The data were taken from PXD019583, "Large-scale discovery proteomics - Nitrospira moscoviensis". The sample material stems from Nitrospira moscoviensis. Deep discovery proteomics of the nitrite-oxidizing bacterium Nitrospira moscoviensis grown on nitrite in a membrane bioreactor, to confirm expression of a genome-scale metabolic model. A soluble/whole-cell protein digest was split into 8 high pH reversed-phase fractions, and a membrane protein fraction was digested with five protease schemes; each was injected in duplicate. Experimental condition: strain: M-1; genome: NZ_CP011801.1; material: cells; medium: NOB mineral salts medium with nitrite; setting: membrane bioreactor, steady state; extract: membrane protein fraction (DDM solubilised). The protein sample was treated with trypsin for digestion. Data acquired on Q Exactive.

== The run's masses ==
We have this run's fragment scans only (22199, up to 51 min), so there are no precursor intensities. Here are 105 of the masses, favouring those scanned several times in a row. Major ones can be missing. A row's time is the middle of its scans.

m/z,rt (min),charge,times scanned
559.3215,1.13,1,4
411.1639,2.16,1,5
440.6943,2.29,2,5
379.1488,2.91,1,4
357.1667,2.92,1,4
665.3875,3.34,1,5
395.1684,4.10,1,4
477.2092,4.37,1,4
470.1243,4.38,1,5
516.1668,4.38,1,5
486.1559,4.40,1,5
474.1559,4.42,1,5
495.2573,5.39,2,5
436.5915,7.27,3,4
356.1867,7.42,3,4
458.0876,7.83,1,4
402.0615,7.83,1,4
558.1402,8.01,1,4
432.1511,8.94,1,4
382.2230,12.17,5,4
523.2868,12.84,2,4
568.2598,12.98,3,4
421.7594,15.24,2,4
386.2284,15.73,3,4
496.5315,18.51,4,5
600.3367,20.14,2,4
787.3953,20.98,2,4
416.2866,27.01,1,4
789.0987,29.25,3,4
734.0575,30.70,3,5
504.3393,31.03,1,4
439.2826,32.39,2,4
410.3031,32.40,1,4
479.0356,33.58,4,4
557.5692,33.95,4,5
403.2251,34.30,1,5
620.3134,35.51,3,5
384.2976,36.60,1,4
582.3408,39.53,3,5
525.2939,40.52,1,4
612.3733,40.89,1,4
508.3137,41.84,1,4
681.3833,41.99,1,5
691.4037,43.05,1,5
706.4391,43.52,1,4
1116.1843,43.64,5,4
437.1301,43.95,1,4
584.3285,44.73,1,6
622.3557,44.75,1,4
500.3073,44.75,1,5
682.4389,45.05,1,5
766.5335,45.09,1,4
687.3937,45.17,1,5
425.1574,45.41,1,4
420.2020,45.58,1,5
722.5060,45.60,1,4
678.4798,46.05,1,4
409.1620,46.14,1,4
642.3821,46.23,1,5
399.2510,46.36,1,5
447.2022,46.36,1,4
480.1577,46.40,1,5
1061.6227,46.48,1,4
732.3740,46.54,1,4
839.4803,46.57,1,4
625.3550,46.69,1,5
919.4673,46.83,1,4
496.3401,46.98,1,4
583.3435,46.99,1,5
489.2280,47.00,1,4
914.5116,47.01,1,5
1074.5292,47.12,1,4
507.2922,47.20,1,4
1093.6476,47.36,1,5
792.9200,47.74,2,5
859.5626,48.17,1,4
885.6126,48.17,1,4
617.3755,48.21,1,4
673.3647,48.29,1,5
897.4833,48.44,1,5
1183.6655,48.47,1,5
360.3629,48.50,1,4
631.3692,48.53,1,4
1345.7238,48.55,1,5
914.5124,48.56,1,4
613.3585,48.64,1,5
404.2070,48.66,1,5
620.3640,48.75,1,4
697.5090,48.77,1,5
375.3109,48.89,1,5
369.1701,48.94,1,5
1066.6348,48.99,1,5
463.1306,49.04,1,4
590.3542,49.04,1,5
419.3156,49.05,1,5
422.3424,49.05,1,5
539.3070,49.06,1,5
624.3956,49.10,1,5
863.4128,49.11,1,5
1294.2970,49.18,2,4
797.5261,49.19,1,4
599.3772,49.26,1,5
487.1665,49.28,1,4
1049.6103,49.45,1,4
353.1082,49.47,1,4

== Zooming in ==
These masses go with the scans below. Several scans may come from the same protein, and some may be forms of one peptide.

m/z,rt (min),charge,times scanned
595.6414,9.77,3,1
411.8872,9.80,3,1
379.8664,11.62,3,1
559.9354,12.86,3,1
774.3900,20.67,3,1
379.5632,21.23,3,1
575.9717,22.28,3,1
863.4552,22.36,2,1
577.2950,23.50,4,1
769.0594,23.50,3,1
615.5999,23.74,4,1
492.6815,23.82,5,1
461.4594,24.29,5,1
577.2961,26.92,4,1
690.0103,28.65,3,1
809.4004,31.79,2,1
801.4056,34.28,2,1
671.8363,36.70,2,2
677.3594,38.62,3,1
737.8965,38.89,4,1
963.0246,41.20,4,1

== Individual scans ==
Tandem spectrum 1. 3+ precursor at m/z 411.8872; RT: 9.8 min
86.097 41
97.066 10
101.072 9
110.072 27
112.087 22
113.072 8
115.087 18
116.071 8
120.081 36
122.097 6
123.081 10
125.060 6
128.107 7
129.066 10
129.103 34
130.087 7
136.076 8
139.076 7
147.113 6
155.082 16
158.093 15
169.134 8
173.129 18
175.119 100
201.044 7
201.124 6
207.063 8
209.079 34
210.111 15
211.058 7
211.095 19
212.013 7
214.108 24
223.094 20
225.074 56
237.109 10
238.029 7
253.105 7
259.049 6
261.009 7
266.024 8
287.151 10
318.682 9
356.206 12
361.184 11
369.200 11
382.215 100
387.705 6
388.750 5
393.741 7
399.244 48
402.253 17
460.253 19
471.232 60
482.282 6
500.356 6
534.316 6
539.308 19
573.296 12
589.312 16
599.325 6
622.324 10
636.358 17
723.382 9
Shortlist:
1. AGARDFRVADR 0.99
From: Putative Cytochrome c (NITMOv2_0731, A0A0K2G980)
Fragment assignments: 101.072 (a2), 112.087 (imm. R-NH3), 120.081 (imm. F), 129.066 (b2), 158.093 (y1-NH3), 175.119 (y1), 356.206 (b4), 361.184 (y3), 382.215 (y6++), 387.705 (b7++), 460.253 (y4), 471.232 (b5), 573.296 (y10-NH3++), 599.325 (y5-NH3)
Probably co-isolated: KNVGPVPGIGHR/3 at m/z 410.91, with 369.200 (y3), 482.282 (y4), 539.308 (y5), 636.358 (y6)

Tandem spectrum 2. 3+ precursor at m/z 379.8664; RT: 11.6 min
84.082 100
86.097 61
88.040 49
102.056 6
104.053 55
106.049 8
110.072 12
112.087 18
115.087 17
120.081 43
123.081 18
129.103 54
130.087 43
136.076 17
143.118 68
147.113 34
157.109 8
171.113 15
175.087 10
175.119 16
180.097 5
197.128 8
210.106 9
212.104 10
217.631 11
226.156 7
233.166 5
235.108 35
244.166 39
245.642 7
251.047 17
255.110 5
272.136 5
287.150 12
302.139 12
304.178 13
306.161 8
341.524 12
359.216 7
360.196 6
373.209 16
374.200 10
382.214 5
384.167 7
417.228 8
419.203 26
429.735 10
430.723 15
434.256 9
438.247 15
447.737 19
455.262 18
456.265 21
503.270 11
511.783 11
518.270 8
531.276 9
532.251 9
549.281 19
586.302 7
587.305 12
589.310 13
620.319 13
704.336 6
Shortlist:
1. DFRVADRMK 0.99
From: Putative Cytochrome c (NITMOv2_0731, A0A0K2G980)
Fragment assignments: 84.082 (imm. K-NH3), 88.040 (a1), 104.053 (imm. M), 112.087 (imm. R-NH3), 120.081 (imm. F), 129.103 (y1-H2O), 130.087 (y1-NH3), 147.113 (y1), 210.106 (b3++), 217.631 (y3++), 235.108 (a2), 341.524 (y8+++), 360.196 (y6++), 417.228 (y3-NH3), 419.203 (b3), 429.735 (y7-NH3++), 430.723 (b7++), 434.256 (y3), 438.247 (y7++), 503.270 (y8-NH3++), 511.783 (y8++), 518.270 (b4), 531.276 (y4-H2O), 532.251 (y4-NH3), 549.281 (y4), 589.310 (b5), 620.319 (y5), 704.336 (b6)

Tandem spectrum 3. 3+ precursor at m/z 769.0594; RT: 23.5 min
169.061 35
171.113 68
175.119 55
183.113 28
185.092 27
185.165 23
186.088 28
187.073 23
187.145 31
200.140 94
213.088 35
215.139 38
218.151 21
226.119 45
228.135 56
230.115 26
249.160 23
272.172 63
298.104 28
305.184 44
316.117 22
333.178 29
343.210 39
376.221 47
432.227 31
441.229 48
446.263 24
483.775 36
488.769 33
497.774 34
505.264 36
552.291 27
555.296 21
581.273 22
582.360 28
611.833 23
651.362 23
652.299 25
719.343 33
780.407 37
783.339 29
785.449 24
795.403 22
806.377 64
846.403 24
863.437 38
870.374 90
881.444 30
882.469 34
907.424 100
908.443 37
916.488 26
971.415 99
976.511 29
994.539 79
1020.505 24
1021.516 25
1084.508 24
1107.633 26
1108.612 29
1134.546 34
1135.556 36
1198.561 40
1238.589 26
Shortlist:
1. AKGASHVETLINLTSMM(ox)EASAK 0.90
2. AKGASHVETLINLTSM(ox)MEASAK 0.05
The peaks do not settle the modification site.
From: Lipoprotein (NITMOv2_4118, A0A0K2GHS3)
Fragment assignments for the leading candidate: 183.113 (b2-NH3), 187.145 (internal-TL-CO), 200.140 (b2), 215.139 (internal-TL), 218.151 (y2), 228.135 (internal-IN), 230.115 (internal-ASA), 305.184 (y3), 376.221 (y4), 432.227 (b9-H2O++), 441.229 (b9++), 488.769 (b10-H2O++), 497.774 (b10++), 505.264 (y5), 552.291 (b6), 651.362 (b7), 652.299 (y6), 719.343 (y7-CH4SO), 780.407 (b8), 783.339 (y7), 806.377 (y8-CH4SO), 863.437 (b9-H2O), 870.374 (y8), 881.444 (b9), 907.424 (y9-CH4SO), 971.415 (y9), 994.539 (b10), 1020.505 (y10-CH4SO), 1021.516 (y10-CH4SO iso1), 1084.508 (y10), 1107.633 (b11), 1134.546 (y11-CH4SO), 1135.556 (y11-CH4SO iso1), 1198.561 (y11)

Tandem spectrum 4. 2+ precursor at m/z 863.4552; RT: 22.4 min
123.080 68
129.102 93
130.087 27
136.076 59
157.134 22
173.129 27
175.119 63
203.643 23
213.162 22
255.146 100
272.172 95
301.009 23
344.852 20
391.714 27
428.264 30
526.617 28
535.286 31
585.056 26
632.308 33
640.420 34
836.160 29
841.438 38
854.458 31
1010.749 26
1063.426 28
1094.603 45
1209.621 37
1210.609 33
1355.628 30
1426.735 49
Shortlist:
1. ATTSRDYYQVLGVPR 0.90
From: Chaperone protein DnaJ (dnaJ, A0A0K2GHP4)
Fragment assignments: 136.076 (imm. Y), 175.119 (y1), 213.162 (internal-VL), 255.146 (y2-NH3), 272.172 (y2), 428.264 (y4), 632.308 (b6), 640.420 (y6), 854.458 (prec-H2O++), 1094.603 (y9), 1209.621 (y10)

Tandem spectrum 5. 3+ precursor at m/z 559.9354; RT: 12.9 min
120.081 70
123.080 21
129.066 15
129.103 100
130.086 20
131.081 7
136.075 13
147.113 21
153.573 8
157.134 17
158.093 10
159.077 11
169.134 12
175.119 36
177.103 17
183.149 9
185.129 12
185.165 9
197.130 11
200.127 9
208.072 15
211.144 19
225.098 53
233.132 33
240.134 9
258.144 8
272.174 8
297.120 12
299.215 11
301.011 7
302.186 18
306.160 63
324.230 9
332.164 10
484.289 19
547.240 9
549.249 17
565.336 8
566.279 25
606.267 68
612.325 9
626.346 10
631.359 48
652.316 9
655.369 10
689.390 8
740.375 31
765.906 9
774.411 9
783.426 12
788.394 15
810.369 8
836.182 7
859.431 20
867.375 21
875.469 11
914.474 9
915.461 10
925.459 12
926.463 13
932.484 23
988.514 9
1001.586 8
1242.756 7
Shortlist:
1. ARQQAGAGAGGFGGADMR 0.99
From: Chaperone protein DnaJ (dnaJ, A0A0K2GHP4)
Fragment assignments: 120.081 (imm. F), 158.093 (y1-NH3), 175.119 (y1), 306.160 (y2), 549.249 (y5), 606.267 (y6), 612.325 (b6), 740.375 (b8), 810.369 (y8), 867.375 (y9), 925.459 (b11), 926.463 (b11 iso1)

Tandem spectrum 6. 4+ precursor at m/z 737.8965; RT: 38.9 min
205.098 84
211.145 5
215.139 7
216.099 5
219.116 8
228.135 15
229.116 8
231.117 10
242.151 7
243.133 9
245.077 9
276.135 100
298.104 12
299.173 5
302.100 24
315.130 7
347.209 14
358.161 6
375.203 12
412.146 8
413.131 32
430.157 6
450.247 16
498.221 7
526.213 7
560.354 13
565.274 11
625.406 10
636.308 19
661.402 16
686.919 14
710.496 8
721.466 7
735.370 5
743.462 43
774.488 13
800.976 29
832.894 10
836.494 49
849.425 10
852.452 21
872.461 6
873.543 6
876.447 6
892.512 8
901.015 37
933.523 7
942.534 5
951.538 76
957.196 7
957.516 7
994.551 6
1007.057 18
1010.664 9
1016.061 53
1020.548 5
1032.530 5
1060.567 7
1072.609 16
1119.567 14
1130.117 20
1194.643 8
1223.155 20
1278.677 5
Shortlist:
1. GFAVQGEDLETEADLTLREVLTGVTKR at M+1 0.98
From: Chaperone protein DnaJ (dnaJ, A0A0K2GHP4)
Fragment assignments: 205.098 (b2), 215.139 (internal-LT), 228.135 (internal-VQ), 243.133 (internal-LE), 245.077 (internal-ED), 276.135 (b3), 299.173 (internal-AVQ), 302.100 (internal-GED), 315.130 (internal-QGE), 347.209 (a4), 358.161 (internal-EDL), 375.203 (b4), 430.157 (internal-QGED), 560.354 (y5), 661.402 (y6), 686.919 (y12++), 743.462 (y13++), 774.488 (y7), 800.976 (y14++), 836.494 (y15++), 901.015 (y16++), 942.534 (y17-H2O++), 951.538 (y17++), 1007.057 (y18-H2O++), 1016.061 (y18++), 1072.609 (y19++), 1130.117 (y20++), 1194.643 (y21++), 1223.155 (y22++), 1278.677 (y23-NH3++)

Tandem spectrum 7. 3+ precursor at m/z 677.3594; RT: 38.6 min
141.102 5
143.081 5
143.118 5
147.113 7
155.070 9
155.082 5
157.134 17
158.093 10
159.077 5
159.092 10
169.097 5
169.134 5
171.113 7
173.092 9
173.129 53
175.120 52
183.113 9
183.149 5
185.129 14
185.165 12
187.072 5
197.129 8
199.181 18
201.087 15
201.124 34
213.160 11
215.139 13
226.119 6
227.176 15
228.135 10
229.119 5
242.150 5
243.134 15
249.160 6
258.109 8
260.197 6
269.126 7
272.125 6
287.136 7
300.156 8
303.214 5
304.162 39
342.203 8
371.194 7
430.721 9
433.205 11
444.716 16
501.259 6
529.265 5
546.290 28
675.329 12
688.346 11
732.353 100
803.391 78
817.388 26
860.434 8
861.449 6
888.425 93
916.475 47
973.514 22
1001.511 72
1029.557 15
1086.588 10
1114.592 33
Shortlist:
1. SMREIAEAILLAGEIEER 0.99
From: ANTAR domain-containing protein (NITMOv2_1249, A0A0K2GAP7)
Fragment assignments: 157.134 (internal-IA-CO), 158.093 (y1-NH3), 159.077 (internal-GE-CO), 173.092 (internal-AE-CO), 175.120 (y1), 185.129 (internal-IA), 187.072 (internal-GE), 199.181 (internal-IL-CO), 201.087 (internal-AE), 215.139 (internal-EI-CO), 227.176 (internal-IL), 242.150 (internal-LAG), 243.134 (internal-EI), 258.109 (internal-AGE), 272.125 (internal-AEA), 287.136 (y2-NH3), 300.156 (b5-H2O++), 304.162 (y2), 371.194 (internal-LAGE), 433.205 (y3), 444.716 (b8++), 501.259 (b9++), 529.265 (y4-NH3), 546.290 (y4), 675.329 (y5), 688.346 (b6), 732.353 (y6), 803.391 (y7), 817.388 (b7), 860.434 (a8), 888.425 (b8), 916.475 (y8), 973.514 (a9), 1001.511 (b9), 1029.557 (y9), 1114.592 (b10)

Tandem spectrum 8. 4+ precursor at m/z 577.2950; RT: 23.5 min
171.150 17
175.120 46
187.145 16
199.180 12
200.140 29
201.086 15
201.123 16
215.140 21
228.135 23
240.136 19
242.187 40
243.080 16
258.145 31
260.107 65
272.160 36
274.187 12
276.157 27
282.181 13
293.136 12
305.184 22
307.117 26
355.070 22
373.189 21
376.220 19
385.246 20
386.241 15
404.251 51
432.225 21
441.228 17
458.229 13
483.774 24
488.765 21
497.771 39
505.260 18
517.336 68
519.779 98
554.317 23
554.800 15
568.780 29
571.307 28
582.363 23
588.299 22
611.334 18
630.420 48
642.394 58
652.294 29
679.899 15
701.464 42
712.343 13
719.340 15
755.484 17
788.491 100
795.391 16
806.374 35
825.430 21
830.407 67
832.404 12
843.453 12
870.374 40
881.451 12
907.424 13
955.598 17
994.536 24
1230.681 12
Shortlist:
1. AKGASHVETLINLTSMM(ox)EASAK at M+1 0.80
2. AKGASHVETLINLTSM(ox)MEASAK at M+1 0.05
The peaks do not settle the modification site.
From: Lipoprotein (NITMOv2_4118, A0A0K2GHS3)
Fragment assignments for the leading candidate: 200.140 (b2), 201.123 (y2-NH3), 240.136 (b3-NH3), 305.184 (y3), 376.220 (y4), 432.225 (b9-H2O++), 441.228 (b9++), 488.765 (b10-H2O++), 497.771 (b10++), 505.260 (y5), 554.317 (b11++), 588.299 (y6-CH4SO), 611.334 (b12++), 652.294 (y6), 719.340 (y7-CH4SO), 806.374 (y8-CH4SO), 870.374 (y8), 881.451 (b9), 907.424 (y9-CH4SO), 994.536 (b10)

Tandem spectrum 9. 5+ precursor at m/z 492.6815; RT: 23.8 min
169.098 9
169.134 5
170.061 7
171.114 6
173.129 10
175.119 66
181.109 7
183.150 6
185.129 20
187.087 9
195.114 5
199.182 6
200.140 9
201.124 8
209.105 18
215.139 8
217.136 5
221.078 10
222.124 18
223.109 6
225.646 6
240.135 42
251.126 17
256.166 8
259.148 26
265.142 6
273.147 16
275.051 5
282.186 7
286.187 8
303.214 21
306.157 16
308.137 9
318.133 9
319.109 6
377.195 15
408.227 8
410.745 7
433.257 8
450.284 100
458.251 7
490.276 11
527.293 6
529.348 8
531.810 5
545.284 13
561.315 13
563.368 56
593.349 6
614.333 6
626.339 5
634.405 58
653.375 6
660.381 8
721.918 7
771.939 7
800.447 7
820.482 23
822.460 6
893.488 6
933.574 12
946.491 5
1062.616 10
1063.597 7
Shortlist:
1. EKPAHALAVTHNKELWAIFKR 0.90
From: Lipoprotein (NITMOv2_4118, A0A0K2GHS3)
Fragment assignments: 169.098 (b3-H2O++), 171.114 (internal-AV), 173.129 (internal-VT-CO), 175.119 (y1), 181.109 (internal-AH-CO), 185.129 (internal-AL), 201.124 (internal-VT), 209.105 (internal-AH), 217.136 (y3-NH3++), 225.646 (y3++), 240.135 (b2-H2O), 256.166 (internal-ALA), 273.147 (b5-H2O++), 282.186 (y4++), 286.187 (y2-NH3), 303.214 (y2), 306.157 (internal-PAH), 377.195 (internal-PAHA), 408.227 (b4-H2O), 410.745 (y6++), 433.257 (y3-NH3), 450.284 (y3), 490.276 (internal-PAHAL), 531.810 (y8++), 545.284 (b5-H2O), 561.315 (internal-PAHALA), 563.368 (y4), 626.339 (b12-H2O++), 634.405 (y5), 771.939 (y12++), 800.447 (b8-H2O), 820.482 (y6), 933.574 (y7), 1062.616 (y8)

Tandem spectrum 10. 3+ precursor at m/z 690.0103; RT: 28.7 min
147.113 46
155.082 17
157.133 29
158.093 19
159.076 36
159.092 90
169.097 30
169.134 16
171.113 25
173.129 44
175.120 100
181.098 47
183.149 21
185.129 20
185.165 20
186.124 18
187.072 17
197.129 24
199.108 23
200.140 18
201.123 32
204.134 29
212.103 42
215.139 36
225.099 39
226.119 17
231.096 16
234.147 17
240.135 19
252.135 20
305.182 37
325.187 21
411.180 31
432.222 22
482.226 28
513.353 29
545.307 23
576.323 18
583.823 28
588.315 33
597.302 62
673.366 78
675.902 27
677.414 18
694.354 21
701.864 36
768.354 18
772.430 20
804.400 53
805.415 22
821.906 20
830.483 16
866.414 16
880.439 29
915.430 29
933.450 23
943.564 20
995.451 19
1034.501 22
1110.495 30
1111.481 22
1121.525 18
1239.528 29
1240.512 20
Shortlist: unidentified

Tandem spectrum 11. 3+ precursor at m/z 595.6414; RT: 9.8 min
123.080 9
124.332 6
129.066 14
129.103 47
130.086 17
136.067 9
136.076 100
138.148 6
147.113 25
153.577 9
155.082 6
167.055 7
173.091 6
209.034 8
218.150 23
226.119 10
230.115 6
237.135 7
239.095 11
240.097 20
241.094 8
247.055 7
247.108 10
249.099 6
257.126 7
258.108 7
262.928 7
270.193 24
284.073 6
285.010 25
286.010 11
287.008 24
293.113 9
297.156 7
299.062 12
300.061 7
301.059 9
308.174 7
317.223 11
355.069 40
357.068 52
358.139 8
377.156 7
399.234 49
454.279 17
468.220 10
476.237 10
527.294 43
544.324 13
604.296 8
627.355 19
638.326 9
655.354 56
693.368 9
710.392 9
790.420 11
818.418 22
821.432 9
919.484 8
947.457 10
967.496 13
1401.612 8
Shortlist:
1. RLEQQYEQQQHVAK 0.99
From: Putative Transposon Tn7 transposition protein TnsB (NITMOv2_0119, A0A0K2GJK8)
Fragment assignments: 129.103 (y1-H2O), 130.086 (y1-NH3), 136.076 (imm. Y), 147.113 (y1), 218.150 (y2), 230.115 (internal-EQ-CO), 237.135 (internal-HV), 240.097 (internal-EQ-H2O), 257.126 (internal-QQ), 258.108 (internal-EQ), 270.193 (b2), 293.113 (internal-YE), 308.174 (internal-HVA), 317.223 (y3), 399.234 (b3), 454.279 (y4), 527.294 (b4), 627.355 (a5), 638.326 (b5-NH3), 655.354 (b5), 693.368 (y6-NH3), 710.392 (y6), 790.420 (a6), 818.418 (b6), 821.432 (y7-NH3), 947.457 (b7), 967.496 (y8)

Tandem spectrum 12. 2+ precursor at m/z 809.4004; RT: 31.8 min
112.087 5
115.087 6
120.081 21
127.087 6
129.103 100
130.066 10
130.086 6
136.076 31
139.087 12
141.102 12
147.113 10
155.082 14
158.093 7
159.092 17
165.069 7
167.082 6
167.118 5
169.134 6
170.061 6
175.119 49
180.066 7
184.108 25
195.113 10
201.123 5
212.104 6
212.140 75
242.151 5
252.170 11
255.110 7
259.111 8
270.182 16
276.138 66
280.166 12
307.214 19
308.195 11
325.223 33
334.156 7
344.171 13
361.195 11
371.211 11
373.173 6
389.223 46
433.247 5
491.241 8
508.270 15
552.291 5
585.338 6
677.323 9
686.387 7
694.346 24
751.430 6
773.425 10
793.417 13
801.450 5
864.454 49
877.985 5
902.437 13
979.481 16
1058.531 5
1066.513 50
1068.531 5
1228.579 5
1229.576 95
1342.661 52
Shortlist:
1. M(ox)KLYSDAVWFWR 0.99
From: Putative Cytochrome c (NITMOv2_0731, A0A0K2G980)
Fragment assignments: 112.087 (imm. R-NH3), 120.081 (imm. F), 136.076 (imm. Y), 158.093 (y1-NH3), 159.092 (imm. W), 175.119 (y1), 212.140 (b2-CH4SO), 259.111 (b2-NH3), 276.138 (b2), 325.223 (b3-CH4SO), 334.156 (internal-WF), 344.171 (y2-NH3), 371.211 (b3-H2O), 373.173 (internal-SDAV), 389.223 (b3), 491.241 (y3-NH3), 508.270 (y3), 552.291 (b4), 677.323 (y4-NH3), 694.346 (y4), 793.417 (y5), 864.454 (y6), 979.481 (y7), 1066.513 (y8), 1229.576 (y9), 1342.661 (y10)

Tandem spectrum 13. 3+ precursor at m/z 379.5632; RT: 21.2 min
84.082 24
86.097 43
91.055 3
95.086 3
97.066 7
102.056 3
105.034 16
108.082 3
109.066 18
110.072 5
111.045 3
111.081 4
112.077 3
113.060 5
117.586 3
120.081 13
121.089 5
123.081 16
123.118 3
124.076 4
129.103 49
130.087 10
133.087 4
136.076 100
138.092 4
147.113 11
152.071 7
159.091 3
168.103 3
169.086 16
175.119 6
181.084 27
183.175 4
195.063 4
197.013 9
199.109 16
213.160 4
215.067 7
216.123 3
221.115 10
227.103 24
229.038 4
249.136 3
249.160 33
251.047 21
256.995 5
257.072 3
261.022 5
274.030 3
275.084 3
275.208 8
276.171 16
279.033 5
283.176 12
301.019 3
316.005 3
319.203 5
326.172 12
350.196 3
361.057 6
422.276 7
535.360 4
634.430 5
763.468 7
Shortlist:
1. YLPEVIFKK 0.99
From: Ribosome-binding factor A (rbfA, A0A0K2GIT8)
Fragment assignments: 84.082 (imm. K-NH3), 86.097 (imm. L/I), 102.056 (imm. E), 120.081 (imm. F), 129.103 (y1-H2O), 130.087 (y1-NH3), 136.076 (imm. Y), 147.113 (y1), 249.160 (a2), 275.208 (y2), 326.172 (internal-PEV), 422.276 (y3), 535.360 (y4), 634.430 (y5), 763.468 (y6)

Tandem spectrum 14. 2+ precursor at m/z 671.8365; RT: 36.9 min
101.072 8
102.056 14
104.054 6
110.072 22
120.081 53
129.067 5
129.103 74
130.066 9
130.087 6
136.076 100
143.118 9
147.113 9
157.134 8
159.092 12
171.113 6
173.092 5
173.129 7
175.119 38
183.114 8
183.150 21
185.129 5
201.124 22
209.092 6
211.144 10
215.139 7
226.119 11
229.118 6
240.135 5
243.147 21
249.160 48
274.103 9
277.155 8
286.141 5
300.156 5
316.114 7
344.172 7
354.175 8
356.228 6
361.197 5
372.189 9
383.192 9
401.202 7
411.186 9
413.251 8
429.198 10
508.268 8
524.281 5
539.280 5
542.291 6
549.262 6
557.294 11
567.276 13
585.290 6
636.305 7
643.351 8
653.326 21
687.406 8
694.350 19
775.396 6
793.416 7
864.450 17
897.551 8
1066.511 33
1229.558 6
Relative to scan 12, the neutral mass is about 275.13 Da lighter. Recurring here: scan 12's y1, y3, y4, y5, y6 and y8. Moved by the same mass: scan 12's b4 to 277.155 (b2 here).
Shortlist:
1. LYSDAVWFWR 0.99
From: Putative Cytochrome c (NITMOv2_0731, A0A0K2G980)
Fragment assignments: 120.081 (imm. F), 136.076 (imm. Y), 143.118 (internal-AV-CO), 159.092 (imm. W), 171.113 (internal-AV), 175.119 (y1), 249.160 (a2), 274.103 (internal-SDA), 277.155 (b2), 286.141 (internal-DAV), 344.172 (y2-NH3), 361.197 (y2), 508.268 (y3), 694.350 (y4), 793.416 (y5), 864.450 (y6), 1066.511 (y8)

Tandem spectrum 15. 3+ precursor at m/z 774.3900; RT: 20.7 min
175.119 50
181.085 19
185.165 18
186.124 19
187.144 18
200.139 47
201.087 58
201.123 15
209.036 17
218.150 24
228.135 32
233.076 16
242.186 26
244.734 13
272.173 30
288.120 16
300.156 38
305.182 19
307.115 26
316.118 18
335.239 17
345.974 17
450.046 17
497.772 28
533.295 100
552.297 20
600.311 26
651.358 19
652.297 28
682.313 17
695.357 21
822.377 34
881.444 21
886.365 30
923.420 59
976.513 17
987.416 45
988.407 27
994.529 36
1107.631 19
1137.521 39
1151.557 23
Against scan 3, this peptide measures about 15.99 Da heavier. Shared peaks include scan 3's b7, b9, b10, b10++, b11, y2, y3 and y6. Shifted by that mass: that scan's y8 to 886.365, y9 to 987.416.
Shortlist:
1. AKGASHVETLINLTSM(ox)M(ox)EASAK 0.99
From: Lipoprotein (NITMOv2_4118, A0A0K2GHS3)
Fragment assignments: 200.139 (b2), 201.123 (y2-NH3), 218.150 (y2), 288.120 (internal-EAS), 305.182 (y3), 497.772 (b10++), 552.297 (b6), 651.358 (b7), 652.297 (y6), 881.444 (b9), 886.365 (y8), 923.420 (y9-CH4SO), 976.513 (b10-H2O), 987.416 (y9), 994.529 (b10), 1107.631 (b11)

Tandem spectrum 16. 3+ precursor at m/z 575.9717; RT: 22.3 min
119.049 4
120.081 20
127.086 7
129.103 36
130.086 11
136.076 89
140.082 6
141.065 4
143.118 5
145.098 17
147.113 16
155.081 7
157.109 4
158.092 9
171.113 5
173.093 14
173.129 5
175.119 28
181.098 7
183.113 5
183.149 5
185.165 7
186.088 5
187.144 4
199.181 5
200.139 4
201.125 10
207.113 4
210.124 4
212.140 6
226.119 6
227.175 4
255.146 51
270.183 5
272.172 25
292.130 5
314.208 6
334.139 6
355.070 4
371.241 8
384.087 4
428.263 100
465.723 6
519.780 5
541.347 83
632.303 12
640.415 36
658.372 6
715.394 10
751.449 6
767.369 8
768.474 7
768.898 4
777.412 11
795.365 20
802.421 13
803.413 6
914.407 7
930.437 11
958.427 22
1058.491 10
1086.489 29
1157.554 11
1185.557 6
The same neutral mass as scan 4, in a different charge state and at about the same time. Shared peaks include that scan's b6, y1, y2, y4 and y6.
Shortlist:
1. ATTSRDYYQVLGVPR 0.99
From: Chaperone protein DnaJ (dnaJ, A0A0K2GHP4)
Fragment assignments: 136.076 (imm. Y), 143.118 (internal-LG-CO), 145.098 (a2), 155.081 (b2-H2O), 157.109 (y1-H2O), 158.092 (y1-NH3), 171.113 (internal-LG), 173.093 (b2), 175.119 (y1), 255.146 (y2-NH3), 270.183 (internal-VLG), 272.172 (y2), 292.130 (internal-YQ), 371.241 (y3), 428.263 (y4), 541.347 (y5), 632.303 (b6), 640.415 (y6), 751.449 (y7-NH3), 767.369 (a7), 768.474 (y7), 768.898 (y13-NH3++), 777.412 (y13++), 795.365 (b7), 930.437 (a8), 958.427 (b8), 1058.491 (a9), 1086.489 (b9), 1185.557 (b10)

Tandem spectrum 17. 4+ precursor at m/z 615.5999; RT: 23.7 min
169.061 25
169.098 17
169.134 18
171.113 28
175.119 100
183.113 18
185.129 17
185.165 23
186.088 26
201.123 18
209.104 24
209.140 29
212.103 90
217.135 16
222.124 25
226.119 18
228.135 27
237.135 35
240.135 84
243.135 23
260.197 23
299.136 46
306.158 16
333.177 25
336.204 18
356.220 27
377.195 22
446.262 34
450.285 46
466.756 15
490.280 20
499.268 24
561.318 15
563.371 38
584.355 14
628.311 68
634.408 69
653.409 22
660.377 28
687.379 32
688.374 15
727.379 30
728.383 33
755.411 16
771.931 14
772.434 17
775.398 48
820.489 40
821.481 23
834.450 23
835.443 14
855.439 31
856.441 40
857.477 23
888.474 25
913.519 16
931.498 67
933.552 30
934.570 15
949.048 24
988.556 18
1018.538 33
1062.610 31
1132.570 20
Same neutral mass as scan 9, in a different charge state and at about the same time. Recurring here: that scan's y1, y3, y4, y5, y6, y8 and y12++.
Shortlist:
1. EKPAHALAVTHNKELWAIFKR 0.99
From: Lipoprotein (NITMOv2_4118, A0A0K2GHS3)
Fragment assignments: 169.098 (b3-H2O++), 175.119 (y1), 217.135 (y3-NH3++), 240.135 (b2-H2O), 306.158 (internal-PAH), 377.195 (internal-PAHA), 450.285 (y3), 490.280 (internal-PAHAL), 561.318 (internal-PAHALA), 563.371 (y4), 634.408 (y5), 771.931 (y12++), 772.434 (y12++ iso1), 820.489 (y6), 821.481 (y13++), 913.519 (y15++), 933.552 (y7), 949.048 (y16++), 1062.610 (y8)
Probably co-isolated: HVVYEVQVLDTGNQLK/3 at m/z 614.66, with 237.135 (b2), 260.197 (y2), 336.204 (b3), 499.268 (b4), 628.311 (b5), 727.379 (b6), 775.398 (y7), 855.439 (b7)

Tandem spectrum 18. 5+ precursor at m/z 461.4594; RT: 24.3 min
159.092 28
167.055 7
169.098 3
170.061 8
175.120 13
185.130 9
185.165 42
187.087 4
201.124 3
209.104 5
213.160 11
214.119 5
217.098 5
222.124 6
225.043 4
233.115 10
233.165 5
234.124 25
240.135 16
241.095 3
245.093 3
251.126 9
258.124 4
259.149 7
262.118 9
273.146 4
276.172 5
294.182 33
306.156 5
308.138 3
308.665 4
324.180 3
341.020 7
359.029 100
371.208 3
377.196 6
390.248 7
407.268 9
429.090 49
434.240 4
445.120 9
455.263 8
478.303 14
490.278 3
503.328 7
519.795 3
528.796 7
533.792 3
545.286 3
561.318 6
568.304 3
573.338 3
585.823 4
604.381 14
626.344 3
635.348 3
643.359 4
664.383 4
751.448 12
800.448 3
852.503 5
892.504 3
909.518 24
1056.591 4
Against scan 17, the neutral mass is about 156.11 Da lighter. Shifted by that mass: that scan's y3 to 294.182 (y2 here), y4 to 407.268 (y3 here), y5 to 478.303 (y4 here), y6 to 664.383 (y5 here).
Shortlist:
1. EKPAHALAVTHNKELWAIFK 0.90
From: Lipoprotein (NITMOv2_4118, A0A0K2GHS3)
Fragment assignments: 159.092 (imm. W), 169.098 (b3-H2O++), 240.135 (b2-H2O), 273.146 (b5-H2O++), 276.172 (y2-H2O), 294.182 (y2), 306.156 (internal-PAH), 308.665 (b6-H2O++), 324.180 (y5-NH3++), 371.208 (internal-LWA), 377.196 (internal-PAHA), 407.268 (y3), 478.303 (y4), 490.278 (internal-PAHAL), 545.286 (b5-H2O), 561.318 (internal-PAHALA), 626.344 (b12-H2O++), 635.348 (b12++), 643.359 (y10++), 664.383 (y5), 800.448 (b8-H2O)

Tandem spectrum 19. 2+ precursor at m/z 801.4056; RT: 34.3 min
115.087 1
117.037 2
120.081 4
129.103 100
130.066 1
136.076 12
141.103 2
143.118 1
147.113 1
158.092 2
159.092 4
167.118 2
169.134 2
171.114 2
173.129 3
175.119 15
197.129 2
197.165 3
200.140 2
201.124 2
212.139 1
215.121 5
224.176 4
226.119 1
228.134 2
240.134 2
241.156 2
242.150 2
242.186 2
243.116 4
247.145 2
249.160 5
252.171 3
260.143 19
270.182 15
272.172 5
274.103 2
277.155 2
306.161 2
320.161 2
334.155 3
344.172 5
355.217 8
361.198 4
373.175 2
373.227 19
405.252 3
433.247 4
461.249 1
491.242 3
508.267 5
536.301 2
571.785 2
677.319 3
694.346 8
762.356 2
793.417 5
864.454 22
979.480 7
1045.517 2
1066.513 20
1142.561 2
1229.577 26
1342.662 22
Relative to scan 12, the neutral mass is about 15.99 Da lighter. Recurring here: that scan's y3, y4, y5, y6, y7, y8, y9 and y10. Shifted by that mass: that scan's b2 to 260.143, b3 to 373.227.
Shortlist:
1. MKLYSDAVWFWR 0.99
From: Putative Cytochrome c (NITMOv2_0731, A0A0K2G980)
Fragment assignments: 120.081 (imm. F), 136.076 (imm. Y), 143.118 (internal-AV-CO), 158.092 (y1-NH3), 159.092 (imm. W), 171.114 (internal-AV), 175.119 (y1), 242.186 (internal-KL), 243.116 (b2-NH3), 249.160 (internal-LY-CO), 260.143 (b2), 274.103 (internal-SDA), 277.155 (internal-LY), 306.161 (internal-WF-CO), 334.155 (internal-WF), 344.172 (y2-NH3), 355.217 (b3-H2O), 361.198 (y2), 373.175 (internal-SDAV), 373.227 (b3), 405.252 (internal-KLY), 491.242 (y3-NH3), 508.267 (y3), 677.319 (y4-NH3), 694.346 (y4), 793.417 (y5), 864.454 (y6), 979.480 (y7), 1066.513 (y8), 1229.577 (y9), 1342.662 (y10)

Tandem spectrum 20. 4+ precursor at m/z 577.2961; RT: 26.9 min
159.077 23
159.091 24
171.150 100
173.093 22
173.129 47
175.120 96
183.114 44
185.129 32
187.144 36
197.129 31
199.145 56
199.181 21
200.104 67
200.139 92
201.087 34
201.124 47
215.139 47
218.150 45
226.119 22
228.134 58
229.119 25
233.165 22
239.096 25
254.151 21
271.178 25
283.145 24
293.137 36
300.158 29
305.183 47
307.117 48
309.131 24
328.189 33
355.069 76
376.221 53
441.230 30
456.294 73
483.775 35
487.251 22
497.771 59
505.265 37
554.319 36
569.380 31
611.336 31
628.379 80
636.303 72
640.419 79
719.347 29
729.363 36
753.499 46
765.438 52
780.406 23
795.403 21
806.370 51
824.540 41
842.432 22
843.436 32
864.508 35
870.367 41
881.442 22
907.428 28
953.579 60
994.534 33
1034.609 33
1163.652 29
Shortlist:
1. AKGASHVETLINLTSM(ox)MEASAK at M+1 0.95
From: Lipoprotein (NITMOv2_4118, A0A0K2GHS3)
Fragment assignments: 183.114 (b2-NH3), 200.139 (b2), 201.124 (y2-NH3), 218.150 (y2), 305.183 (y3), 376.221 (y4), 441.230 (b9++), 487.251 (y5-H2O), 497.771 (b10++), 505.265 (y5), 554.319 (b11++), 611.336 (b12++), 636.303 (y6), 719.347 (y7-CH4SO), 780.406 (b8), 806.370 (y8-CH4SO), 870.367 (y8), 881.442 (b9), 907.428 (y9-CH4SO), 994.534 (b10)

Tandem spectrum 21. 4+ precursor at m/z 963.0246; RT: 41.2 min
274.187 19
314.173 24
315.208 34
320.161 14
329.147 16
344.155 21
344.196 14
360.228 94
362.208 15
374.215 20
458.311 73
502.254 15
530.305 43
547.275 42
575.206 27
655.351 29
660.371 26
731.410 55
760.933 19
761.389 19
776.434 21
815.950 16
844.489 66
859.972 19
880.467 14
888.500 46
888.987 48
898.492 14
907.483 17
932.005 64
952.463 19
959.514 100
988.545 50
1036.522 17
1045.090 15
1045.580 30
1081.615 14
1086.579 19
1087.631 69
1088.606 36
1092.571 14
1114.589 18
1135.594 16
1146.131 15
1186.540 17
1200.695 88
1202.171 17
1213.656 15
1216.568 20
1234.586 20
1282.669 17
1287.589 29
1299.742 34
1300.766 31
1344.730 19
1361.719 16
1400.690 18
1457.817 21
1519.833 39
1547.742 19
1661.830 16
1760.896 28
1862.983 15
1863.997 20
Shortlist:
1. VLFLTSFADDHTVLEAILSGAQGYVLKDIASDALVR at M+1 0.90
From: Transcriptional regulatory protein DevR (DosR) (devR, A0A0K2G7M3)
Fragment assignments: 274.187 (y2), 314.173 (internal-LEA), 320.161 (internal-GYV), 344.155 (internal-SGAQ), 344.196 (internal-FLT-H2O), 360.228 (b3), 362.208 (internal-FLT), 458.311 (y4), 660.371 (y6), 731.410 (y7), 815.950 (y15-NH3++), 844.489 (y8), 859.972 (y16++), 888.500 (y17++), 932.005 (y18++), 959.514 (y9), 988.545 (y19++), 1045.090 (y20++), 1087.631 (y10), 1092.571 (b31+++), 1200.695 (y11), 1299.742 (y12), 1361.719 (y26-NH3++), 1519.833 (y14), 1862.983 (y18), 1863.997 (y18 iso1)

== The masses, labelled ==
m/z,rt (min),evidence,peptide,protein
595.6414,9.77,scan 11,RLEQQYEQQQHVAK,Putative Transposon Tn7 transposition protein TnsB (A0A0K2GJK8)
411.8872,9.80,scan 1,AGARDFRVADR,Putative Cytochrome c (A0A0K2G980)
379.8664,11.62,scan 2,DFRVADRMK,Putative Cytochrome c (A0A0K2G980)
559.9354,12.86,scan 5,ARQQAGAGAGGFGGADMR,dnaJ
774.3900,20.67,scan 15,AKGASHVETLINLTSM(ox)M(ox)EASAK,Lipoprotein (A0A0K2GHS3)
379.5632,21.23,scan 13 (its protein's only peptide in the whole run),YLPEVIFKK,rbfA (rests on one peptide)
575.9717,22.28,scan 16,ATTSRDYYQVLGVPR,dnaJ
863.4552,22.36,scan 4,ATTSRDYYQVLGVPR,dnaJ
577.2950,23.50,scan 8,AKGASHVETLINLTSMM(ox)EASAK at M+1 (site uncertain),Lipoprotein (A0A0K2GHS3)
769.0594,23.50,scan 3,AKGASHVETLINLTSMM(ox)EASAK (site uncertain),Lipoprotein (A0A0K2GHS3)
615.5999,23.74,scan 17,EKPAHALAVTHNKELWAIFKR,Lipoprotein (A0A0K2GHS3)
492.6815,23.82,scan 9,EKPAHALAVTHNKELWAIFKR,Lipoprotein (A0A0K2GHS3)
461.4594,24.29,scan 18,EKPAHALAVTHNKELWAIFK,Lipoprotein (A0A0K2GHS3)
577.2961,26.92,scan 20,AKGASHVETLINLTSM(ox)MEASAK at M+1,Lipoprotein (A0A0K2GHS3)
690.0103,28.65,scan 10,not assigned,-
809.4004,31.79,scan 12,M(ox)KLYSDAVWFWR,Putative Cytochrome c (A0A0K2G980)
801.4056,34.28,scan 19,MKLYSDAVWFWR,Putative Cytochrome c (A0A0K2G980)
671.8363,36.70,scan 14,LYSDAVWFWR,Putative Cytochrome c (A0A0K2G980)
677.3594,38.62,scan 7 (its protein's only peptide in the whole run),SMREIAEAILLAGEIEER,ANTAR domain-containing protein (A0A0K2GAP7) (rests on one peptide)
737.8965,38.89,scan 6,GFAVQGEDLETEADLTLREVLTGVTKR at M+1,dnaJ
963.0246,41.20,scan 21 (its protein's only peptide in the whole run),VLFLTSFADDHTVLEAILSGAQGYVLKDIASDALVR at M+1,devR (rests on one peptide)

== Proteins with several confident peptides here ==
- Scans 1, 2, 12, 14 and 19: 4 peptides of Putative Cytochrome c (NITMOv2_0731, A0A0K2G980). These scans cover residues 90-112 of its 182 residues.
- Scans 3, 8, 9, 15, 17, 18 and 20: 3 peptides of Lipoprotein (NITMOv2_4118, A0A0K2GHS3). These scans cover residues 35-56 and 91-111 of its 144 residues.
- Scans 4, 5, 6 and 16: 3 peptides of Chaperone protein DnaJ (dnaJ, A0A0K2GHP4). These scans cover residues 2-16, 86-103 and 131-157 of its 345 residues.